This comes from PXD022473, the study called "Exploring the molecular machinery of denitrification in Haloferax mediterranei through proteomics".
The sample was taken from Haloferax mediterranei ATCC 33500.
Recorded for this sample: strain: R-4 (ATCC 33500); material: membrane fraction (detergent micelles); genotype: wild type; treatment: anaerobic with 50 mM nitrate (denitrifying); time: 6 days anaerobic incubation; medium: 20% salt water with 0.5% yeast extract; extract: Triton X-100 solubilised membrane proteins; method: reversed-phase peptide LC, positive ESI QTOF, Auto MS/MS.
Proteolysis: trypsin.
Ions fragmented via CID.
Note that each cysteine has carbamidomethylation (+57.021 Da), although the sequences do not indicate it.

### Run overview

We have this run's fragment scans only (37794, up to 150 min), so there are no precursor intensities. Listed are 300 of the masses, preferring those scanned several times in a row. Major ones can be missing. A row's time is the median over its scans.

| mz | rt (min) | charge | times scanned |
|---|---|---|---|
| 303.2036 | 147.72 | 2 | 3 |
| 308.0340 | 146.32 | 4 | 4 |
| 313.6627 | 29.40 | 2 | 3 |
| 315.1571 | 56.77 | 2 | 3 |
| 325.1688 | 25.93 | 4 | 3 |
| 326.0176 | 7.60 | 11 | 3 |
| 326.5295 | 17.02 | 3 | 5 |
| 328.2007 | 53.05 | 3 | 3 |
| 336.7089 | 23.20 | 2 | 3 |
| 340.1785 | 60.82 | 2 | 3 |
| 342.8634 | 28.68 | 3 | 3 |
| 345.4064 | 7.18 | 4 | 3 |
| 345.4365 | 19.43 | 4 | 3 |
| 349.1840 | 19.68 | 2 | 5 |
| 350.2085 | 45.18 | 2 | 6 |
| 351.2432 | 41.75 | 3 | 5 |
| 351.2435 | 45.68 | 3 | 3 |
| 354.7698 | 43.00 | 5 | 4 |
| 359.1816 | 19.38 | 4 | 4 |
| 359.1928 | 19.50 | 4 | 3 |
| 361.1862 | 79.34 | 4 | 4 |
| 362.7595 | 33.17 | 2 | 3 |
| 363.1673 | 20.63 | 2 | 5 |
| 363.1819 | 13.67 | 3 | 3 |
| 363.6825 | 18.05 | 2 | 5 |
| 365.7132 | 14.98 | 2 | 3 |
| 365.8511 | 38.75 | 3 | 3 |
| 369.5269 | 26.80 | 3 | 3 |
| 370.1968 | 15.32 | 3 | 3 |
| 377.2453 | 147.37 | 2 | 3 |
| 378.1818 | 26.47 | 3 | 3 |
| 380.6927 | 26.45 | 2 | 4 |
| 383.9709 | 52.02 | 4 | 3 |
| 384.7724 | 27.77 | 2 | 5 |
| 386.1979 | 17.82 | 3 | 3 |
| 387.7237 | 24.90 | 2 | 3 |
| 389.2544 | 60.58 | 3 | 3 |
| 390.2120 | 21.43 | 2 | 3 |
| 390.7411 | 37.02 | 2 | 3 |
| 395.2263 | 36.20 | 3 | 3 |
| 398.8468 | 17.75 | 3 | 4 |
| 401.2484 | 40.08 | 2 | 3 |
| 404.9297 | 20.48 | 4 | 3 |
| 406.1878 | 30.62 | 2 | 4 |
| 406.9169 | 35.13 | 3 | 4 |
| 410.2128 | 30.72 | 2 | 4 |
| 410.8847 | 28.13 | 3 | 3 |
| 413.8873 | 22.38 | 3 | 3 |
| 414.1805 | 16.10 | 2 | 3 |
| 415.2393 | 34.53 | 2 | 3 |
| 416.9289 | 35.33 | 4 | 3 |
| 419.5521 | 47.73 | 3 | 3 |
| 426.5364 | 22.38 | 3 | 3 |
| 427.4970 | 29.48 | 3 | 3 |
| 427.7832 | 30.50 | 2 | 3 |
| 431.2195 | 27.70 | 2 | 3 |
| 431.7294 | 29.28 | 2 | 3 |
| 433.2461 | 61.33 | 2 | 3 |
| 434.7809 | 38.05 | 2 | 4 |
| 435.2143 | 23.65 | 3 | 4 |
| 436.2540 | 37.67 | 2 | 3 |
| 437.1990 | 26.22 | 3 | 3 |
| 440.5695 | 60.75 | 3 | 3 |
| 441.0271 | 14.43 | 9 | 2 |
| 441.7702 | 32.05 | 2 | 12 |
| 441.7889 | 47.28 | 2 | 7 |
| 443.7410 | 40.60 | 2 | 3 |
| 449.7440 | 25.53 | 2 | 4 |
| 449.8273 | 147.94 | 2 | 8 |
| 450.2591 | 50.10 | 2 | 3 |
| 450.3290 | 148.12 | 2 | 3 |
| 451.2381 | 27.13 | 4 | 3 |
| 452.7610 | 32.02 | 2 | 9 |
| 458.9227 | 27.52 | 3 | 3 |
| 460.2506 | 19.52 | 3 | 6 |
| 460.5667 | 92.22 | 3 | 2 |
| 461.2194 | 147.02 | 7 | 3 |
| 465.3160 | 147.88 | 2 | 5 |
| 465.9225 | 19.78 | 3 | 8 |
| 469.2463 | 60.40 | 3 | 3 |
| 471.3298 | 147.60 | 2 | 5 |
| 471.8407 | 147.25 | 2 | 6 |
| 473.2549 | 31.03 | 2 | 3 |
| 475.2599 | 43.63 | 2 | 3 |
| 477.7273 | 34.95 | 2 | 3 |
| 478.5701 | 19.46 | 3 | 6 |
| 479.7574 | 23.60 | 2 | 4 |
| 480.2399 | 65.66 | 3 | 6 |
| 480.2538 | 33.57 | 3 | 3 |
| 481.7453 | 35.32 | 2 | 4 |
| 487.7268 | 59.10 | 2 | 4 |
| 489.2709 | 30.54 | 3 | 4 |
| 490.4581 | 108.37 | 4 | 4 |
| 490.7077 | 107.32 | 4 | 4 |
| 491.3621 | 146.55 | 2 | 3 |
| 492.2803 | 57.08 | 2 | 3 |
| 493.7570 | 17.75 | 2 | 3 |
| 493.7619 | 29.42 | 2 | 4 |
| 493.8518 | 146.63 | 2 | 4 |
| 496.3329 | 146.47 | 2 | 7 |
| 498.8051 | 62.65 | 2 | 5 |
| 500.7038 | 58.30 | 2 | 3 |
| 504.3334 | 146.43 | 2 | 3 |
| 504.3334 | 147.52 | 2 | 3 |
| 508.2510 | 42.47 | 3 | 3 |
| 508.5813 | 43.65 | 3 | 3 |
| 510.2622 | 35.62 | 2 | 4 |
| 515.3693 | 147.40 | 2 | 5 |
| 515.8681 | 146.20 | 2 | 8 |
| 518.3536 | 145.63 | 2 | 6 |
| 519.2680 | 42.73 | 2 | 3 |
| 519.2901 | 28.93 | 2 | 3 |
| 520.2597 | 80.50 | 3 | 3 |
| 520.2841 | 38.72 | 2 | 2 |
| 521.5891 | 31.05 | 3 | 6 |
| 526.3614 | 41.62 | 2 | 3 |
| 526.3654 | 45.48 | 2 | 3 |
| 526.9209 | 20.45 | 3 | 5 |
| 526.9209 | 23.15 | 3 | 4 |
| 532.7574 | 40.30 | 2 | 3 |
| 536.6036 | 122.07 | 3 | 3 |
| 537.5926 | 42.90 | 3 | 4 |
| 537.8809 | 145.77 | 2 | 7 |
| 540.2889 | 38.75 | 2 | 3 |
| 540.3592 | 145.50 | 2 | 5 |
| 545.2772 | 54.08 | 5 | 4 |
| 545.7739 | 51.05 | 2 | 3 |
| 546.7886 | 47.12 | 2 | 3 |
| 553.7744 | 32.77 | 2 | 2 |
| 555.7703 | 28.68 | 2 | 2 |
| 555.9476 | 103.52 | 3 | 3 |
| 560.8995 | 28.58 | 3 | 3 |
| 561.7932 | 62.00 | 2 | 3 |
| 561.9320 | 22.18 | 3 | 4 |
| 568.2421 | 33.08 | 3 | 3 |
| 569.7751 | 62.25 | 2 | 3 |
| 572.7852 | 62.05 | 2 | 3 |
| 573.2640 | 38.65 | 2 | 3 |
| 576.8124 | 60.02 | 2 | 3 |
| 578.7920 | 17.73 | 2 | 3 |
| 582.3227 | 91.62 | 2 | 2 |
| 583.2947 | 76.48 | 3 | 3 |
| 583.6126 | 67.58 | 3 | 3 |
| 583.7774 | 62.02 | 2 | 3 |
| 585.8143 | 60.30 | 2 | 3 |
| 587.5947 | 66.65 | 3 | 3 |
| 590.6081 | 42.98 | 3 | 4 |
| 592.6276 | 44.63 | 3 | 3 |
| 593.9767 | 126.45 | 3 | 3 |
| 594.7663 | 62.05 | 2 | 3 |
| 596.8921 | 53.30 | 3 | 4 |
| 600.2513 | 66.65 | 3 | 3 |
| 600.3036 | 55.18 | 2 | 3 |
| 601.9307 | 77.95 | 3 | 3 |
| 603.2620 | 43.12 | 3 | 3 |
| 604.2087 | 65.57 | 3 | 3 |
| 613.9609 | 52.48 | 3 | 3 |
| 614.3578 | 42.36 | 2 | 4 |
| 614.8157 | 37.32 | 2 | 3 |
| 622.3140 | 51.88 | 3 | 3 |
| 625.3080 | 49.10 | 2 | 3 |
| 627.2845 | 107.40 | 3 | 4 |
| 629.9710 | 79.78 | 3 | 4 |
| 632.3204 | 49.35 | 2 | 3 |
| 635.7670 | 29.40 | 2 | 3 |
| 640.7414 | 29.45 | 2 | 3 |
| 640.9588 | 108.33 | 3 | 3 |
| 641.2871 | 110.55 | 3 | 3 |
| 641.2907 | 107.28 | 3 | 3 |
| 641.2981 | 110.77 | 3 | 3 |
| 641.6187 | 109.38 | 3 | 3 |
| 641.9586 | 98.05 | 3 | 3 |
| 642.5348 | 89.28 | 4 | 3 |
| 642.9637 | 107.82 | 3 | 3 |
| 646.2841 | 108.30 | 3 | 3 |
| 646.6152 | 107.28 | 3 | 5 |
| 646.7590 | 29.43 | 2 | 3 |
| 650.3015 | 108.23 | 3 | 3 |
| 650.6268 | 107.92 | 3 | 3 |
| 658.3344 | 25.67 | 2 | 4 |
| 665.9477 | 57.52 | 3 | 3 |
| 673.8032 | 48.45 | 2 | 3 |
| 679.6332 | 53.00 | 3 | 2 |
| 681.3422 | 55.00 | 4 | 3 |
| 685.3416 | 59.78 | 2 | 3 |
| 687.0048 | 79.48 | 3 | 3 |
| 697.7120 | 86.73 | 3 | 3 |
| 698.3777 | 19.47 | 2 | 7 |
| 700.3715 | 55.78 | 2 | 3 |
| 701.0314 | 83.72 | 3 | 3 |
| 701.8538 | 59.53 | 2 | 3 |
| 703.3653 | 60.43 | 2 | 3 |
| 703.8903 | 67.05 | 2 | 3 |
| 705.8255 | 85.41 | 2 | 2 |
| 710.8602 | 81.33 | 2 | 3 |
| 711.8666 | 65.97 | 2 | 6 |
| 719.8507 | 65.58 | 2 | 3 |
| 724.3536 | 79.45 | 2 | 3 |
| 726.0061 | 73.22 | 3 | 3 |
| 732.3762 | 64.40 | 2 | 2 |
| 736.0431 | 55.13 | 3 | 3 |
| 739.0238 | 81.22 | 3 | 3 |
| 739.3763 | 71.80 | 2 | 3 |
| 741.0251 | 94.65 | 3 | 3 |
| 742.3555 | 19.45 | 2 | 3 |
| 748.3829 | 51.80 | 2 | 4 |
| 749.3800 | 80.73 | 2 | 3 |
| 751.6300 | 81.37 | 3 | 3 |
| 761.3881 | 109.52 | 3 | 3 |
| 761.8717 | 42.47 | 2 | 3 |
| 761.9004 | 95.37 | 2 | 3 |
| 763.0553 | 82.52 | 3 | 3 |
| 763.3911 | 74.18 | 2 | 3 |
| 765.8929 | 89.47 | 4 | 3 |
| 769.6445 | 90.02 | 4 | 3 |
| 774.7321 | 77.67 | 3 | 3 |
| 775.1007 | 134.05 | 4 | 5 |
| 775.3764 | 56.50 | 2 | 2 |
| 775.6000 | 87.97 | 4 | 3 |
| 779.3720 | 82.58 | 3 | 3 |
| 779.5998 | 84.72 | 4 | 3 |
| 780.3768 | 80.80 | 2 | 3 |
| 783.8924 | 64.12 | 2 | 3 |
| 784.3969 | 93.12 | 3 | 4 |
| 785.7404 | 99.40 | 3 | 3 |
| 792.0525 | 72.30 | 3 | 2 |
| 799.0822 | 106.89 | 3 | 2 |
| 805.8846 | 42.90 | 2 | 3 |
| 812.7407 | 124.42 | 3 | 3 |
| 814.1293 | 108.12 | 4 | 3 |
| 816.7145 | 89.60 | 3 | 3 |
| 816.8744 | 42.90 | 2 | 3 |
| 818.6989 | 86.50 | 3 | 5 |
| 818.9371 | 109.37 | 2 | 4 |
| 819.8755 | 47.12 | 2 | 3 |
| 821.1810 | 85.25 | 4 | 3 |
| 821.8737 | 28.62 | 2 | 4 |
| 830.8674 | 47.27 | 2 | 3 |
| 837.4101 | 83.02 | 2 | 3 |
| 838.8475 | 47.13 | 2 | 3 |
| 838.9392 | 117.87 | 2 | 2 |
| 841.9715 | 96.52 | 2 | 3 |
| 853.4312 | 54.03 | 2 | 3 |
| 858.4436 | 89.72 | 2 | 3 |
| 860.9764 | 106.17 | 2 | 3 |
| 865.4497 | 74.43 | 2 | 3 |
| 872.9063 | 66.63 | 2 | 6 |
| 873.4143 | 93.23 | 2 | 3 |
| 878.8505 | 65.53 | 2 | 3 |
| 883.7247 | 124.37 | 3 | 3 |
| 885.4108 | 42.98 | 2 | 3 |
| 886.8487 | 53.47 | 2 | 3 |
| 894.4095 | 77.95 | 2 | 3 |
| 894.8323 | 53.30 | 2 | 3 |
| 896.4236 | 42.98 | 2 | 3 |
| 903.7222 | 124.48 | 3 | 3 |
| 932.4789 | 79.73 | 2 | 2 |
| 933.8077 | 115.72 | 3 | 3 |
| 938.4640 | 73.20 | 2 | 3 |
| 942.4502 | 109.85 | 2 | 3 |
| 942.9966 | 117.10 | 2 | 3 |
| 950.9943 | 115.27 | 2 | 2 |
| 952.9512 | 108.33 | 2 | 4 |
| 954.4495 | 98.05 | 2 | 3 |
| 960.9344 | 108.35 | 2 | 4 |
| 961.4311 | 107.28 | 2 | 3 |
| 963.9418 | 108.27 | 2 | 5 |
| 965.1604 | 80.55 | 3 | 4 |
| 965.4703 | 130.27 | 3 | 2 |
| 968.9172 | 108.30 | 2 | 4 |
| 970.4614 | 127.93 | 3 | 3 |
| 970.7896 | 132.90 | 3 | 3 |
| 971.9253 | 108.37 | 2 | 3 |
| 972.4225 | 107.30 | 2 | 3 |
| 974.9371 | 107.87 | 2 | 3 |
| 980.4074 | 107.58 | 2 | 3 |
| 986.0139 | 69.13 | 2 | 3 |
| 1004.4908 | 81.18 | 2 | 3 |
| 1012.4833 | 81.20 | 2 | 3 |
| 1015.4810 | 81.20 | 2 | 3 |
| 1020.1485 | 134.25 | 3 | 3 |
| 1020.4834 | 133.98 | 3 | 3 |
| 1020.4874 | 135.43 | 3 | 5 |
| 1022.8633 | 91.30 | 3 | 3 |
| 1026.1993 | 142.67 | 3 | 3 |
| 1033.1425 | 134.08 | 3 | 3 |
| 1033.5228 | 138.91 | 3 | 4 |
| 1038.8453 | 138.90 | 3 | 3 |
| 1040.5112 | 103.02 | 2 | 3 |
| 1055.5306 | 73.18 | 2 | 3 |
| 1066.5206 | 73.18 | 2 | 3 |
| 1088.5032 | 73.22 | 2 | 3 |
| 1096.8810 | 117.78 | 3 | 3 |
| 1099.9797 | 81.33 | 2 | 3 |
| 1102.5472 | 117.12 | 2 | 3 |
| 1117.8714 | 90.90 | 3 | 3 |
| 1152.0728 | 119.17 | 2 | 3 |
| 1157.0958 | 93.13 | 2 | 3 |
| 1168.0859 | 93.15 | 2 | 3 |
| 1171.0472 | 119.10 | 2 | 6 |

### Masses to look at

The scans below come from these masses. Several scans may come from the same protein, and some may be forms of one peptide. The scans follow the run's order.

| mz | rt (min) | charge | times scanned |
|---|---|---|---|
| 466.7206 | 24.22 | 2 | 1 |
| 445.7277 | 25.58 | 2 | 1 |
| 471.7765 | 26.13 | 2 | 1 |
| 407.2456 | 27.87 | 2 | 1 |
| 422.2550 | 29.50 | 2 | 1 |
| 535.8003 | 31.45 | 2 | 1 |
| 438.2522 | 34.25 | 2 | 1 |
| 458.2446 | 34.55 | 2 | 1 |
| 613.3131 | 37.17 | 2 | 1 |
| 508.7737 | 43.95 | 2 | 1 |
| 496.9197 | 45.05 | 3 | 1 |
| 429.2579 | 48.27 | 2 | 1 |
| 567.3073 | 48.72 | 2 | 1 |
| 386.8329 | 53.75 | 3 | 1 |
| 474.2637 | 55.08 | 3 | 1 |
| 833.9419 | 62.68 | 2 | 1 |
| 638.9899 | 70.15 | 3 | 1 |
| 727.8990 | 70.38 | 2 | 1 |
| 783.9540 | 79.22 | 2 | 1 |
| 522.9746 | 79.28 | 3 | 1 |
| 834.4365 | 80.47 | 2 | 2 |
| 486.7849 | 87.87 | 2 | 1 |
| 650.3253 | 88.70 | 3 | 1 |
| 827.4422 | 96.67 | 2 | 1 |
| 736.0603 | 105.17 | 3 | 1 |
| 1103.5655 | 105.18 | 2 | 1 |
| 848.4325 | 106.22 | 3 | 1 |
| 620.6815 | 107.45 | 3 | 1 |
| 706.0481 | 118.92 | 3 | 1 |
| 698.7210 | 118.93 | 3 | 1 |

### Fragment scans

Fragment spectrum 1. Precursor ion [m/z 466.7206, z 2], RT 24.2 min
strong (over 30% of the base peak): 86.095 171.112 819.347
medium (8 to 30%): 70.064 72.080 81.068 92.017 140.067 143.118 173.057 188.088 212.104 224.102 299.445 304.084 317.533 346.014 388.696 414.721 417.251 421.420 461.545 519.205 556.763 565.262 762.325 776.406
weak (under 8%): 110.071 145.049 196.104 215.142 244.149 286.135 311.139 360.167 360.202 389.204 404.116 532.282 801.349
Likeliest peptide: LGDDDLER
Reliability: almost certain, 98%
Source protein: Anion-transporting ATPase (tpa06, I3RAB7)
Matched peaks: 86.095 [immonium L/I]; 171.112 [b2]; 819.347 [y7]; 762.325 [y6]; 173.057 [int GD]; 143.118 [a2]; 417.251 [y3]; 532.282 [y4]; 286.135 [b3]; 801.349 [y7-18]

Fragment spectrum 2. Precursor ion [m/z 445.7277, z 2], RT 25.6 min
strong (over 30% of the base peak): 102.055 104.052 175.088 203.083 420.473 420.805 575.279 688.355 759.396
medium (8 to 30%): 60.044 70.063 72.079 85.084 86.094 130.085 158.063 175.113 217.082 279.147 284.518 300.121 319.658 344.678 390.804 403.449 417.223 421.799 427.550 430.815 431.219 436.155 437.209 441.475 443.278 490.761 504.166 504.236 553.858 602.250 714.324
Likeliest peptide: MAIAEAER
Reliability: almost certain, 98%
Source protein: Anion-transporting ATPase (tpa06, I3RAB7)
Matched peaks: 203.083 [b2]; 575.279 [y5]; 688.355 [y6]; 102.055 [immonium E]; 759.396 [y7]; 175.088 [a2]; 104.052 [immonium M]; 344.678 [y6(2+)]; 437.209 [precursor-17(2+)]; 86.094 [immonium L/I]; 504.236 [y4]

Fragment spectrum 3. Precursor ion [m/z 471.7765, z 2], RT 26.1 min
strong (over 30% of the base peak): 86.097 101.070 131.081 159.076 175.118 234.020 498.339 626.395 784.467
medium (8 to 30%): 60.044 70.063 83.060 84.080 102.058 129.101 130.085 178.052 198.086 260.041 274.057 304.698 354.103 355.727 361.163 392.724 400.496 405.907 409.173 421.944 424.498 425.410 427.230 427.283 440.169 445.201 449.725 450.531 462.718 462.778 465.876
Likeliest peptide: ASGTQPLIR
Reliability: almost certain, 99%
Source protein: Phosphoglucomutase/phosphomannomutase (pmm_1, I3R6F5)
Matched peaks: 175.118 [y1]; 159.076 [b2]; 498.339 [y4]; 101.070 [immonium Q]; 86.097 [immonium L/I]; 626.395 [y5]; 784.467 [y7]; 131.081 [a2]; 445.201 [b5]; 60.044 [immonium S]; 70.063 [immonium P]; 198.086 [b3-18]

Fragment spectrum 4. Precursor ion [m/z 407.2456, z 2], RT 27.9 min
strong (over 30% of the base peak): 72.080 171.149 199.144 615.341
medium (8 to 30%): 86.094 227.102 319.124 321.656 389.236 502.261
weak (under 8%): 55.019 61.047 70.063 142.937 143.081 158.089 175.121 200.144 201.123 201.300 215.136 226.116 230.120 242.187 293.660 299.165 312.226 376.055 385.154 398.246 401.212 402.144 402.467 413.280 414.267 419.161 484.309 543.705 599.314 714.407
Likeliest peptide: VVLTPER
Reliability: almost certain, 98%
Source protein: Anion-transporting ATPase (tpa06, I3RAB7)
Matched peaks: 171.149 [a2]; 199.144 [b2]; 615.341 [y5]; 72.080 [immonium V]; 502.261 [y4]; 86.094 [immonium L/I]; 227.102 [int PE]; 401.212 [y3]; 398.246 [precursor-18(2+)]; 70.063 [immonium P]; 312.226 [b3]; 215.136 [int LT]; 714.407 [y6]; 413.280 [b4]; 175.121 [y1]

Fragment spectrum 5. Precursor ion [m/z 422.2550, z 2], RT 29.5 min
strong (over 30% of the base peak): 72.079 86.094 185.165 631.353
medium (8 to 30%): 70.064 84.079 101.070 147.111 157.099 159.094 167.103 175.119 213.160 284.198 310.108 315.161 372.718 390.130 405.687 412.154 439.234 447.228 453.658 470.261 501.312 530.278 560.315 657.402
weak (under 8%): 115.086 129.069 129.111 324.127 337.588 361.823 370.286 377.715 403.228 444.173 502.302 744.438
Likeliest peptide: VIAINTGR
Reliability: almost certain, 99%
Source protein: Hydroxyacylglutathione hydrolase (gloB, I3R898)
Matched peaks: 185.165 [a2]; 631.353 [y6]; 72.079 [immonium V]; 86.094 [immonium L/I]; 213.160 [b2]; 284.198 [b3]; 372.718 [y7(2+)]; 447.228 [y4]; 560.315 [y5]; 175.119 [y1]; 744.438 [y7]

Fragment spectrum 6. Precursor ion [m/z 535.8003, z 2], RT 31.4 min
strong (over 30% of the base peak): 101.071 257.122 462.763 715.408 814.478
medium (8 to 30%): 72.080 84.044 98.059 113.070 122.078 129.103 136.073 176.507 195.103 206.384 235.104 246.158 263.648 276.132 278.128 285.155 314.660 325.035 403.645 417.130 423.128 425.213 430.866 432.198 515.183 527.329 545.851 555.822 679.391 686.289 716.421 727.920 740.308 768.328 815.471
Likeliest peptide: AGQVSTPALAR
Reliability: highly likely, 90%
Source protein: Phosphoglucomutase/phosphomannomutase (pmm_1, I3R6F5)
Matched peaks: 101.071 [a2]; 715.408 [y7]; 257.122 [b3]; 462.763 [y9-18(2+)]; 814.478 [y8]; 527.329 [y5]; 246.158 [y2]; 84.044 [immonium Q-17]; 425.213 [b5-18]; 72.080 [immonium V]; 285.155 [int GQV]

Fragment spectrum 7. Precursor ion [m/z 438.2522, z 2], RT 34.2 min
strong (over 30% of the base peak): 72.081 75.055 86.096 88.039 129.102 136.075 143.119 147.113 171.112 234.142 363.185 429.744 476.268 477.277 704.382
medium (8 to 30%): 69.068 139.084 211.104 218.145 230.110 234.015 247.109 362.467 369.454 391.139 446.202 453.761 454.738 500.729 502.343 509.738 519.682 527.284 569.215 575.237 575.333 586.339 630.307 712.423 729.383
Likeliest peptide: GIEVIESK at M+1
Reliability: almost certain, 99%
Source protein: D-3-phosphoglycerate dehydrogenase (serA, I3R8R4)
Matched peaks: 143.119 [a2]; 704.382 [y6]; 171.112 [b2]; 234.142 [y2]; 86.096 [immonium L/I]; 363.185 [y3]; 129.102 [y1-18]; 476.268 [y4]; 72.081 [immonium V]; 147.113 [y1]; 575.333 [y5]

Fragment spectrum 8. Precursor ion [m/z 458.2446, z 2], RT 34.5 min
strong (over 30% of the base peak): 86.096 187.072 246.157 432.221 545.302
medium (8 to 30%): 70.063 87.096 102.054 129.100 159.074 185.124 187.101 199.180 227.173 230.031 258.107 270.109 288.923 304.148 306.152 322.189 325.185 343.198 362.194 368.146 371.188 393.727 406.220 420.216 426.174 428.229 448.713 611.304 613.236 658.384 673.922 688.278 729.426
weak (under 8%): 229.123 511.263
Likeliest peptide: ADALLADAR
Reliability: highly likely, 90%
Source protein: Phosphoglucomutase/phosphomannomutase (pmm_1, I3R6F5)
Matched peaks: 86.096 [immonium L/I]; 187.072 [b2]; 545.302 [y5]; 246.157 [y2]; 432.221 [y4]; 258.107 [b3]; 343.198 [a4]; 159.074 [a2]; 658.384 [y6]; 199.180 [int LL-28]; 729.426 [y7]; 227.173 [int LL]; 371.188 [b4]

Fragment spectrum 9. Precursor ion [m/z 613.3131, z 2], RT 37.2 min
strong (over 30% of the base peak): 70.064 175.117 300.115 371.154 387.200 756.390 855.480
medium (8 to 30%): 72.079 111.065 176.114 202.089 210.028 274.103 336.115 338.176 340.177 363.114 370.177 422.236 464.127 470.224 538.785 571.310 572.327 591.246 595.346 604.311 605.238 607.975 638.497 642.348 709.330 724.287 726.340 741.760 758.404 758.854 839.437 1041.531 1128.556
Likeliest peptide: PSDAVNAALPDR
Reliability: almost certain, 99%
Source protein: Formate hydrogenlyase subunit 3/multisubunit Na+/H+ antiporter, MnhD subunit (hyfB, I3R3H3)
Matched peaks: 70.064 [immonium P]; 175.117 [y1]; 387.200 [y3]; 371.154 [b4]; 756.390 [y7]; 300.115 [b3]; 855.480 [y8]; 470.224 [b5]; 571.310 [y5]; 72.079 [immonium V]; 370.177 [y3-17]; 1128.556 [y11]; 726.340 [b8]; 642.348 [y6]; 274.103 [int SDA]; 839.437 [b9]; 1041.531 [y10]; 604.311 [precursor-18(2+)]

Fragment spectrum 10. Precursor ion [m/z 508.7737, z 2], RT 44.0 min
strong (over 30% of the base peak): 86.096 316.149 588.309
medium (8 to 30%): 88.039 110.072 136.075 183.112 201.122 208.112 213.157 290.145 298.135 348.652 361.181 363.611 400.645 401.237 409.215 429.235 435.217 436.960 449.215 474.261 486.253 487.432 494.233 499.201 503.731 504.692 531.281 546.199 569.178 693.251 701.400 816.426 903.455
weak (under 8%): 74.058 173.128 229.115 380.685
Likeliest peptide: LSDLGGLADR
Reliability: almost certain, 99%
Source protein: Formate hydrogenlyase subunit 3/multisubunit Na+/H+ antiporter, MnhD subunit (hyfB, I3R3H3)
Matched peaks: 86.096 [immonium L/I]; 588.309 [y6]; 316.149 [b3]; 816.426 [y8]; 531.281 [y5]; 903.455 [y9]; 201.122 [b2]; 290.145 [y2]; 298.135 [b3-18]; 701.400 [y7]; 401.237 [a4]; 361.181 [y3]; 183.112 [b2-18]; 429.235 [b4]; 88.039 [immonium D]; 486.253 [b5]; 474.261 [y4]; 173.128 [a2]

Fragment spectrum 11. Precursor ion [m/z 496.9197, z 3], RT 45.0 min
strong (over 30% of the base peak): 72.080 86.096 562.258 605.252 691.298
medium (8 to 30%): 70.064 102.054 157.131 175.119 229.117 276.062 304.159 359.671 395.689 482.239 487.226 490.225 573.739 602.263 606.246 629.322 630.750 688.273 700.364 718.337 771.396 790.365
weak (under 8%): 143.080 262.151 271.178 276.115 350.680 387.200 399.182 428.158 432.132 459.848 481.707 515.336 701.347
Likeliest peptide: RTEIEAALDADER
Reliability: almost certain, 99%
Source protein: Phosphoglucomutase/phosphomannomutase (pmm_1, I3R6F5)
Matched peaks: 86.096 [immonium L/I]; 605.252 [y5]; 700.364 [b6]; 771.396 [b7]; 629.322 [b5]; 229.117 [int LD]; 304.159 [y2]; 359.671 [y6(2+)]; 718.337 [y6]; 490.225 [y4]; 102.054 [immonium E]; 175.119 [y1]; 387.200 [b3]; 143.080 [int AA]; 350.680 [b6(2+)]
Another precursor seems to contribute: DCLGGVVVEGENSR/3 at m/z 497.57, with 262.151 [y2]; 276.062 [b2]; 562.258 [y5]; 602.263 [b6]; 691.298 [y6]; 790.365 [y7]

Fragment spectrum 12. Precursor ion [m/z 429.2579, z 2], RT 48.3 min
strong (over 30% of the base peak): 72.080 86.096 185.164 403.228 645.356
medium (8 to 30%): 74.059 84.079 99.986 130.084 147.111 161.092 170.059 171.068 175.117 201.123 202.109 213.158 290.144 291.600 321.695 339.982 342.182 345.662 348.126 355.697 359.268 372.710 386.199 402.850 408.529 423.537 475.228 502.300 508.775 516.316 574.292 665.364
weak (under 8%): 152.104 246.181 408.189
Likeliest peptide: LVELIDR
Reliability: almost certain, 99%
Source protein: Phosphoglucomutase/phosphomannomutase (pmm_1, I3R6F5)
Matched peaks: 72.080 [immonium V]; 86.096 [immonium L/I]; 185.164 [a2]; 645.356 [y5]; 403.228 [y3]; 213.158 [b2]; 516.316 [y4]; 175.117 [y1]; 290.144 [y2]; 372.710 [y6(2+)]; 386.199 [y3-17]

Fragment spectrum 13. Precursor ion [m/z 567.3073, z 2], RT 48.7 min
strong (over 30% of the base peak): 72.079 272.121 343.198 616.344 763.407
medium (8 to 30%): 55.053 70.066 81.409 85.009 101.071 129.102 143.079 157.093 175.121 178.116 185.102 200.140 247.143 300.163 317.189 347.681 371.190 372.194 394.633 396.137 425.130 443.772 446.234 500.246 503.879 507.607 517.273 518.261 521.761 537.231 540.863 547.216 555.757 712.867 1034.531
Likeliest peptide: VGDVFVAEAAR
Reliability: highly likely, 90%
Source protein: Phosphoglucomutase/phosphomannomutase (pmm_1, I3R6F5)
Matched peaks: 272.121 [b3]; 72.079 [immonium V]; 763.407 [y7]; 616.344 [y6]; 343.198 [a4]; 517.273 [y5]; 129.102 [a2]; 247.143 [int VF]; 446.234 [y4]; 175.121 [y1]; 518.261 [b5]; 317.189 [y3]; 143.079 [int AA]; 500.246 [b5-18]; 371.190 [b4]; 300.163 [y3-17]; 1034.531 [y10]

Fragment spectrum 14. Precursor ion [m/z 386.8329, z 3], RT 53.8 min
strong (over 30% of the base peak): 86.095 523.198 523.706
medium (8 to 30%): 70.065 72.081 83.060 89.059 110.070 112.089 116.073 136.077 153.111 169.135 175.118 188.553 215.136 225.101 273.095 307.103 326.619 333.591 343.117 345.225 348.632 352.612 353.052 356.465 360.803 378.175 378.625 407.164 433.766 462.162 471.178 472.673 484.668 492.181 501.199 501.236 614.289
Likeliest peptide: LTYEYFER with a calcium ion in place of two protons (+37.947 Da); the site is not settled
Reliability: highly likely, 90%
Source protein: Cytochrome B (petD, I3R2S3)
Matched peaks: 86.095 [immonium L/I]; 523.198 [y7(2+)]; 175.118 [y1]; 326.619 [y4(2+)]; 215.136 [b2]; 136.077 [immonium Y]; 472.673 [y6(2+)]

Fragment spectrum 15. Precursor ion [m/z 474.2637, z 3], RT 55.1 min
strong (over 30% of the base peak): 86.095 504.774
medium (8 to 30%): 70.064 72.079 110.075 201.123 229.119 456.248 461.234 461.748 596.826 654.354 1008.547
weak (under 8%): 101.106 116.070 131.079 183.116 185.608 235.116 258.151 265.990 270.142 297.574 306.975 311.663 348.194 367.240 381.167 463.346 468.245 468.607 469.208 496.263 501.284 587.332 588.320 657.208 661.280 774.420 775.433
Likeliest peptide: LDAIPHGQMLVAR
Reliability: almost certain, 99%
Source protein: D-3-phosphoglycerate dehydrogenase (serA, I3R8R4)
Matched peaks: 86.095 [immonium L/I]; 504.774 [y9(2+)]; 229.119 [b2]; 654.354 [y12(2+)]; 201.123 [a2]; 596.826 [y11(2+)]; 70.064 [immonium P]; 456.248 [y8(2+)]; 1008.547 [y9]; 72.079 [immonium V]; 774.420 [y7]; 496.263 [y9-17(2+)]; 588.320 [b11(2+)]

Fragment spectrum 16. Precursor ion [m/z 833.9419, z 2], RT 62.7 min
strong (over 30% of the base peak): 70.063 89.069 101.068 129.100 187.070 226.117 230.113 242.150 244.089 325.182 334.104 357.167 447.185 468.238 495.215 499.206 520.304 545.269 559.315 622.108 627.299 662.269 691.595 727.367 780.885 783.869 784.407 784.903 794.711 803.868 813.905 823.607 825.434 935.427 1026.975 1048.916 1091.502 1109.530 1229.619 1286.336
Likeliest peptide: VPQLEGEAQGVAALER
Reliability: highly likely, 90%
Source protein: Anion-transporting ATPase (tpa06, I3RAB7)
Matched peaks: 784.903 [y15(2+) 13C]; 70.063 [immonium P]; 784.407 [y15(2+)]; 727.367 [y14-17(2+)]; 325.182 [b3]; 559.315 [y5]; 1229.619 [y12]; 825.434 [precursor-17(2+)]

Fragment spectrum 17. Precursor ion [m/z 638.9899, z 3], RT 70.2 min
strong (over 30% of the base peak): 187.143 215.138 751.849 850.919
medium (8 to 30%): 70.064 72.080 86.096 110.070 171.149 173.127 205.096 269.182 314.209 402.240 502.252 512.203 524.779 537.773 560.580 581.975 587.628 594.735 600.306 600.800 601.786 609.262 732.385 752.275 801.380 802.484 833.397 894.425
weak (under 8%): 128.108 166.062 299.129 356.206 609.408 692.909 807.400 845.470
Likeliest peptide: TLVVSTDPAHSLGDAFER
Reliability: highly likely, 90%
Source protein: Anion-transporting ATPase (tpa06, I3RAB7)
Matched peaks: 215.138 [b2]; 187.143 [a2]; 850.919 [y16(2+)]; 751.849 [y14(2+)]; 72.080 [immonium V]; 70.064 [immonium P]; 801.380 [y15(2+)]; 314.209 [b3]; 110.070 [immonium H]; 86.096 [immonium L/I]; 894.425 [y8]; 807.400 [y7]

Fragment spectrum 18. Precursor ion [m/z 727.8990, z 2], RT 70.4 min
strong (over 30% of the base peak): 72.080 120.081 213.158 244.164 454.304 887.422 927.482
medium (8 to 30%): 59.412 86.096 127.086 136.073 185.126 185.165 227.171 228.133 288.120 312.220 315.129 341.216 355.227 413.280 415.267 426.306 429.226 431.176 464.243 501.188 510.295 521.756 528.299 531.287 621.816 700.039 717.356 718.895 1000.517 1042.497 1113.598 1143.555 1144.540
Likeliest peptide: VLVTDPIADAGLDR
Reliability: highly likely, 90%
Source protein: D-3-phosphoglycerate dehydrogenase (serA, I3R8R4)
Matched peaks: 213.158 [b2]; 927.482 [y9]; 72.080 [immonium V]; 464.243 [y9(2+)]; 1143.555 [y11]; 528.299 [b5]; 185.165 [a2]; 413.280 [b4]; 1042.497 [y10]; 86.096 [immonium L/I]; 718.895 [precursor-18(2+)]; 185.126 [int IA]; 621.816 [y12(2+)]; 717.356 [y7]; 315.129 [int ADAG]; 510.295 [b5-18]; 521.756 [y10(2+)]; 531.287 [y5]; 312.220 [b3]

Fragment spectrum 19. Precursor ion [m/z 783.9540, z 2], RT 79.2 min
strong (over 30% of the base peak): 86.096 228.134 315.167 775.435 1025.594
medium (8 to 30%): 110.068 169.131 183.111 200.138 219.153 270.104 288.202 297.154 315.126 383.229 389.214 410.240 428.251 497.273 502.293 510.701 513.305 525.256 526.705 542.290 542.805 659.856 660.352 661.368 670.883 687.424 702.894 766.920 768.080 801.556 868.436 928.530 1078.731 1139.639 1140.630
Likeliest peptide: LNSLNPELAILGGQK
Reliability: almost certain, 99%
Source protein: Cytochrome B (petD, I3R2S3)
Matched peaks: 1025.594 [y10]; 228.134 [b2]; 86.096 [immonium L/I]; 315.167 [b3]; 775.435 [precursor-17(2+)]; 542.290 [b5]; 389.214 [y4]; 928.530 [y9]; 200.138 [a2]; 661.368 [y13-18(2+)]; 297.154 [b3-18]; 1139.639 [y11]; 513.305 [y10(2+)]; 502.293 [y5]; 428.251 [b4]; 525.256 [b5-17]; 410.240 [b4-18]

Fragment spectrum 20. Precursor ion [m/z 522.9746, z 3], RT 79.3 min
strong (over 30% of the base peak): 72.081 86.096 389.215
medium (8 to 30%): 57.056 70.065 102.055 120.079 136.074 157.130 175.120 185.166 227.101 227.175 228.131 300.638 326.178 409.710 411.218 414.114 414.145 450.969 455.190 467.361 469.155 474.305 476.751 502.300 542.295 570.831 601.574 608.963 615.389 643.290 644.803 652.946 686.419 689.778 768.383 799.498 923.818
The same neutral mass as scan 19, at another charge and at about the same time. Shared peaks include that scan's b2, b5, y4 and y5.
Likeliest peptide: LNSLNPELAILGGQK
Reliability: highly likely, 90%
Source protein: Cytochrome B (petD, I3R2S3)
Matched peaks: 86.096 [immonium L/I]; 389.215 [y4]; 686.419 [y7]; 70.065 [immonium P]; 102.055 [immonium E]; 615.389 [y6]; 227.101 [int PE]; 228.131 [b2]; 502.300 [y5]; 411.218 [b4-17]; 799.498 [y8]; 227.175 [int IL]; 768.383 [b7]; 542.295 [b5]

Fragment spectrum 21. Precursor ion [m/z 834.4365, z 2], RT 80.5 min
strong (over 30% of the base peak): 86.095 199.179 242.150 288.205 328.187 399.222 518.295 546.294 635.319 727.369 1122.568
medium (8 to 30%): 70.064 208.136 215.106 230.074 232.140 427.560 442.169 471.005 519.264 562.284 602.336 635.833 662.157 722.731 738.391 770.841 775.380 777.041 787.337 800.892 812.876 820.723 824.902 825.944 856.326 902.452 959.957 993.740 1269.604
Likeliest peptide: DVLAFPTWPHETVR
Reliability: highly likely, 90%
Source protein: Cytochrome B (petD, I3R2S3)
Matched peaks: 399.222 [b4]; 328.187 [b3]; 1122.568 [y9]; 546.294 [b5]; 86.095 [immonium L/I]; 635.319 [y10(2+)]; 518.295 [a5]; 727.369 [y12(2+)]; 738.391 [y6]; 215.106 [b2]; 70.064 [immonium P]

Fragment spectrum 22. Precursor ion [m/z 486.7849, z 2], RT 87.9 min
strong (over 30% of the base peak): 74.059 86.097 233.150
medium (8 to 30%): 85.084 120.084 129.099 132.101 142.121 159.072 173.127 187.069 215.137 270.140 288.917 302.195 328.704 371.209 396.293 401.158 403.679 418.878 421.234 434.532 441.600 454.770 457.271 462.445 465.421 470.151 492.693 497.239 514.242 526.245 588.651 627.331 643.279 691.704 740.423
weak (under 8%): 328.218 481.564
Likeliest peptide: IIDVDAITL
Reliability: highly likely, 90%
Source protein: D-3-phosphoglycerate dehydrogenase (serA, I3R8R4)
Matched peaks: 233.150 [y2]; 74.059 [immonium T]; 86.097 [immonium L/I]; 132.101 [y1]; 215.137 [y2-18]; 627.331 [b6]; 740.423 [b7]; 328.218 [y3-18]

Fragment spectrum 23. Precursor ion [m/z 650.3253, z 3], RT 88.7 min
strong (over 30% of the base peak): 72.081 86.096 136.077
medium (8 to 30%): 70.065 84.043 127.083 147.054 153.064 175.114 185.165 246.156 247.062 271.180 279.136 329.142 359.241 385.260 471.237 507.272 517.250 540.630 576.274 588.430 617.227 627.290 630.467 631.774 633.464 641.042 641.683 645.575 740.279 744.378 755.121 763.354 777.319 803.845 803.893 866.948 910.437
Likeliest peptide: AEQLGAELVEFDQCLAR
Reliability: about even, 60%
Other contenders: another sequence or form (about even, 40%)
Source protein: D-3-phosphoglycerate dehydrogenase (serA, I3R8R4), if the peptide is right
Matched peaks: 86.096 [immonium L/I]; 72.081 [immonium V]; 329.142 [b3]; 246.156 [y2]; 359.241 [y3]; 84.043 [immonium E-18]

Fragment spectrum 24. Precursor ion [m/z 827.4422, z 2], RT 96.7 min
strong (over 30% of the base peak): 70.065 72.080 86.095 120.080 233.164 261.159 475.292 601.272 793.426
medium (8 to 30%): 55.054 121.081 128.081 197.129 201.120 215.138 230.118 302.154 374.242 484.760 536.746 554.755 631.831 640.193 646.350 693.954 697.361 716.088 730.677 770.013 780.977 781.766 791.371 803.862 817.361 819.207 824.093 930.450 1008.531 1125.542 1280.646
Likeliest peptide: FLLTGDTLFVESVGR
Reliability: highly likely, 90%
Source protein: Hydroxyacylglutathione hydrolase (gloB, I3R898)
Matched peaks: 261.159 [b2]; 86.095 [immonium L/I]; 233.164 [a2]; 475.292 [b4]; 793.426 [y7]; 120.080 [immonium F]; 72.080 [immonium V]; 1280.646 [y12]; 374.242 [b3]; 697.361 [y13(2+)]; 646.350 [y6]; 197.129 [int LT-18]; 1008.531 [b9]; 631.831 [y12-18(2+)]; 215.138 [int LT]

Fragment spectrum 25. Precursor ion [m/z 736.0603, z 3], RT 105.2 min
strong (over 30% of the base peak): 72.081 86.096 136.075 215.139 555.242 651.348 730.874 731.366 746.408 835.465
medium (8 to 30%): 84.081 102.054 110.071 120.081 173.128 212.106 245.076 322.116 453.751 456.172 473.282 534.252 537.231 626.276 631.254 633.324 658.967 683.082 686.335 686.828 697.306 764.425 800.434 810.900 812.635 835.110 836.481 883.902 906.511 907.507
Likeliest peptide: LFESGLVPGGDEVAALEYIAR
Reliability: highly likely, 90%
Source protein: Anion-transporting ATPase (tpa06, I3RAB7)
Matched peaks: 86.096 [immonium L/I]; 651.348 [y5]; 730.874 [y14(2+)]; 72.081 [immonium V]; 746.408 [b7]; 136.075 [immonium Y]; 835.465 [y7]; 555.242 [int PGGDEV]; 456.172 [int PGGDE]; 120.081 [immonium F]; 906.511 [y8]; 534.252 [b5]; 764.425 [y6]; 102.054 [immonium E]; 633.324 [y5-18]; 245.076 [int DE]; 453.751 [y8(2+)]

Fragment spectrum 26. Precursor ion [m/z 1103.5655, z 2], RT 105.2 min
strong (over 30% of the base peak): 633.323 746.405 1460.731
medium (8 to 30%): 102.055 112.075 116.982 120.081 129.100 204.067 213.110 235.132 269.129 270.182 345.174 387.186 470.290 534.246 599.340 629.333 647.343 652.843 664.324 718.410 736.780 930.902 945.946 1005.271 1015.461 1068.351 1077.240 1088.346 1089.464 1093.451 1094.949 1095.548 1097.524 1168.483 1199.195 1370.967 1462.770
Likeliest peptide: LFESGLVPGGDEVAALEYIAR
Reliability: about even, 60%
Other contenders: another sequence or form (about even, 40%)
Source protein: Anion-transporting ATPase (tpa06, I3RAB7), if the peptide is right
Matched peaks: 1460.731 [y14]; 746.405 [b7]; 633.323 [y5-18]; 647.343 [b6]; 120.081 [immonium F]; 387.186 [int ESGL]; 629.333 [b6-18]; 270.182 [int GLV]; 534.246 [b5]; 718.410 [a7]; 102.055 [immonium E]

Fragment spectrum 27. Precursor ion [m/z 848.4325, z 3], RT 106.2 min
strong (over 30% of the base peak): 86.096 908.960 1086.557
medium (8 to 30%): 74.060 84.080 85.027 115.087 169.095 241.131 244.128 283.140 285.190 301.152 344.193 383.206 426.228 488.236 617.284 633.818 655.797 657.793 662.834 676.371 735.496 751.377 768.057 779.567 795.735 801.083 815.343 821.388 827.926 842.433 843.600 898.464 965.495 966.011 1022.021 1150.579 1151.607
Likeliest peptide: AATGAELLYDTLHGTVLSLPDETR
Reliability: highly likely, 90%
Source protein: Hydroxyacylglutathione hydrolase (gloB, I3R898)
Matched peaks: 86.096 [immonium L/I]; 908.960 [y16(2+)]; 1086.557 [y19(2+)]; 74.060 [immonium T]; 617.284 [y5]; 965.495 [y17(2+)]; 842.433 [precursor-18(3+)]; 301.152 [b4]; 244.128 [b3]; 115.087 [a2]; 1150.579 [y21(2+)]; 898.464 [b18-18(2+)]; 283.140 [b4-18]; 662.834 [y12(2+)]

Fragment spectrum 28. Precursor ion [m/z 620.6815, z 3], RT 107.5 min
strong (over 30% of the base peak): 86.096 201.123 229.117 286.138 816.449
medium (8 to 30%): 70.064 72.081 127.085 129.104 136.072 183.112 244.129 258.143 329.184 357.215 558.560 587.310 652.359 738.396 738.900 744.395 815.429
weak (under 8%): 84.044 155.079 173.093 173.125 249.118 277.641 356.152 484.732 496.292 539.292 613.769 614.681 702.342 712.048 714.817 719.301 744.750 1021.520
Likeliest peptide: DLGVTAALVYAFNHGLAK
Reliability: about even, 60%
Other contenders: another sequence or form (about even, 40%)
Source protein: Formate hydrogenlyase subunit 3/multisubunit Na+/H+ antiporter, MnhD subunit (hyfB, I3R3H3), if the peptide is right
Matched peaks: 201.123 [a2]; 86.096 [immonium L/I]; 229.117 [b2]; 816.449 [y16(2+)]; 286.138 [b3]; 72.081 [immonium V]; 738.900 [y14(2+) 13C]; 258.143 [a3]; 652.359 [y12(2+)]; 738.396 [y14(2+)]; 244.129 [int TAA]; 155.079 [int TA-18]; 173.093 [int TA]

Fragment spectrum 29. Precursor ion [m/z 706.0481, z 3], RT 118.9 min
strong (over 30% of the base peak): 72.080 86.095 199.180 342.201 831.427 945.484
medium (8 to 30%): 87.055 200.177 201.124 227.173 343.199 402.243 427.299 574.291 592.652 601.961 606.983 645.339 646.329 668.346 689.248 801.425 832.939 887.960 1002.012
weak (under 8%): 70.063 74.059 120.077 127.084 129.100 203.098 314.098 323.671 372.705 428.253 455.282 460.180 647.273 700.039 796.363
Likeliest peptide: LLDLPEVLGETLGVAGDVQR and a sodium ion in place of a proton (+21.982 Da), position not fixed by the fragments
Reliability: about even, 40%
Other contenders: another sequence or form (about even, 60%)
Source protein: Anion-transporting ATPase (tpa06, I3RAB7), if the peptide is right
Matched peaks: 86.095 [immonium L/I]; 945.484 [y18(2+)]; 342.201 [b3]; 831.427 [y16(2+)]; 199.180 [a2]; 72.080 [immonium V]; 227.173 [b2]; 645.339 [y6]; 668.346 [y19(3+)]; 887.960 [y17(2+)]; 801.425 [y8]; 1002.012 [y19(2+)]; 574.291 [y5]; 402.243 [y3]; 70.063 [immonium P]; 372.705 [y7(2+)]; 74.059 [immonium T]; 455.282 [b4]; 700.039 [precursor-18(3+)]

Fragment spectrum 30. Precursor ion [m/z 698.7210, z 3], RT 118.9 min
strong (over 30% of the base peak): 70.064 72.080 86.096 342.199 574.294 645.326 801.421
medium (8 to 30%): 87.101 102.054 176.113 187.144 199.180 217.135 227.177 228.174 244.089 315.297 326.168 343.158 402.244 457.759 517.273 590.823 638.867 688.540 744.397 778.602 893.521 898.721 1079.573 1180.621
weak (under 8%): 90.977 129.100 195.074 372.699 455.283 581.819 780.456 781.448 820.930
Likeliest peptide: LLDLPEVLGETLGVAGDVQR
Reliability: almost certain, 99%
Source protein: Anion-transporting ATPase (tpa06, I3RAB7)
Matched peaks: 86.096 [immonium L/I]; 574.294 [y5]; 801.421 [y8]; 72.080 [immonium V]; 645.326 [y6]; 342.199 [b3]; 70.064 [immonium P]; 227.177 [b2]; 199.180 [a2]; 102.054 [immonium E]; 402.244 [y3]; 517.273 [y4]; 744.397 [y7]; 343.158 [int DVQ]; 326.168 [int DLP]; 893.521 [b8]; 457.759 [y9(2+)]; 87.101 [immonium L/I 13C]; 780.456 [b7]; 372.699 [y7(2+)]; 455.283 [b4]

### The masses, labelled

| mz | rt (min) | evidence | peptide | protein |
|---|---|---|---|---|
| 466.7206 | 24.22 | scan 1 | LGDDDLER | tpa06 |
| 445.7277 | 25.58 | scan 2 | MAIAEAER | tpa06 |
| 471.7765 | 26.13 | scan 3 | ASGTQPLIR | Phosphoglucomutase/phosphomannomutase (I3R6F5) |
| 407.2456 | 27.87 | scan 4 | VVLTPER | tpa06 |
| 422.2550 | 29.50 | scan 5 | VIAINTGR | gloB |
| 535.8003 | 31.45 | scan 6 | AGQVSTPALAR | Phosphoglucomutase/phosphomannomutase (I3R6F5) |
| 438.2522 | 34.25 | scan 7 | GIEVIESK at M+1 | serA |
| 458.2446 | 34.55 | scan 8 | ADALLADAR | Phosphoglucomutase/phosphomannomutase (I3R6F5) |
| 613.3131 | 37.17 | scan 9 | PSDAVNAALPDR | hyfB |
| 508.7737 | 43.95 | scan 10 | LSDLGGLADR | hyfB |
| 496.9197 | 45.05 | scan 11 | RTEIEAALDADER | Phosphoglucomutase/phosphomannomutase (I3R6F5) |
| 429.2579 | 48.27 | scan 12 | LVELIDR | Phosphoglucomutase/phosphomannomutase (I3R6F5) |
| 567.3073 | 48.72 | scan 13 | VGDVFVAEAAR | Phosphoglucomutase/phosphomannomutase (I3R6F5) |
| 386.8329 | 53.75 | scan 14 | LTYEYFER with a calcium ion in place of two protons (+37.947 Da); the site is not settled | petD |
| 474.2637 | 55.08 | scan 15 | LDAIPHGQMLVAR | serA |
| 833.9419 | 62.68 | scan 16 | VPQLEGEAQGVAALER | tpa06 |
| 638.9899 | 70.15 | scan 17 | TLVVSTDPAHSLGDAFER | tpa06 |
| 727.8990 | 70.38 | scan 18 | VLVTDPIADAGLDR | serA |
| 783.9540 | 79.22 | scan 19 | LNSLNPELAILGGQK | petD |
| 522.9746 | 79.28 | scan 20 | LNSLNPELAILGGQK | petD |
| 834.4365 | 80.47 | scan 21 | DVLAFPTWPHETVR | petD |
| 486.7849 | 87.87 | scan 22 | IIDVDAITL | serA |
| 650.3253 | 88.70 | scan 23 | AEQLGAELVEFDQCLAR (uncertain) | serA, if the peptide is right |
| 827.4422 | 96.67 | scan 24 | FLLTGDTLFVESVGR | gloB |
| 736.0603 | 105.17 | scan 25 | LFESGLVPGGDEVAALEYIAR | tpa06 |
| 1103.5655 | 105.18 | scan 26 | LFESGLVPGGDEVAALEYIAR (uncertain) | tpa06, if the peptide is right |
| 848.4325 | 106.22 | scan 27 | AATGAELLYDTLHGTVLSLPDETR | gloB |
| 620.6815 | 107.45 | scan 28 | DLGVTAALVYAFNHGLAK (uncertain) | hyfB, if the peptide is right |
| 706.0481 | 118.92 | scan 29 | LLDLPEVLGETLGVAGDVQR plus a sodium ion in place of a proton (+21.982 Da), site not determined (only a guess) | tpa06, if the peptide is right |
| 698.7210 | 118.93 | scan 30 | LLDLPEVLGETLGVAGDVQR | tpa06 |

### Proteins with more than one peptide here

- Scans 1, 2, 4, 16, 17, 25 and 30: 7 peptides of Anion-transporting ATPase (tpa06, I3RAB7). These scans cover residues 44-61, 106-134, 156-175, 228-242 and 299-314 of its 321 residues. Scans 26 and 29 may belong here too.
- Scans 3, 6, 8, 11, 12 and 13: 6 peptides of Phosphoglucomutase/phosphomannomutase (pmm_1, I3R6F5). These scans cover residues 72-82, 122-134, 298-308, 340-346, 411-419 and 430-438 of its 445 residues.
- Scans 5, 24 and 27: 3 peptides of Hydroxyacylglutathione hydrolase (gloB, I3R898). These scans cover residues 249-263, 273-296 and 358-365 of its 386 residues.
- Scans 7, 15, 18 and 22: 4 peptides of D-3-phosphoglycerate dehydrogenase (serA, I3R8R4). These scans cover residues 3-16, 393-400, 444-456 and 517-525 of its 525 residues. Scan 23 may belong here too.
- Scans 9 and 10: 2 peptides of Formate hydrogenlyase subunit 3/multisubunit Na+/H+ antiporter, MnhD subunit (hyfB, I3R3H3). These scans cover residues 387-396 and 471-482 of its 565 residues. Scan 28 may belong here too.
- Scans 14, 19, 20 and 21: 3 peptides of Cytochrome B (petD, I3R2S3). These scans cover residues 41-48, 66-79 and 130-144 of its 254 residues.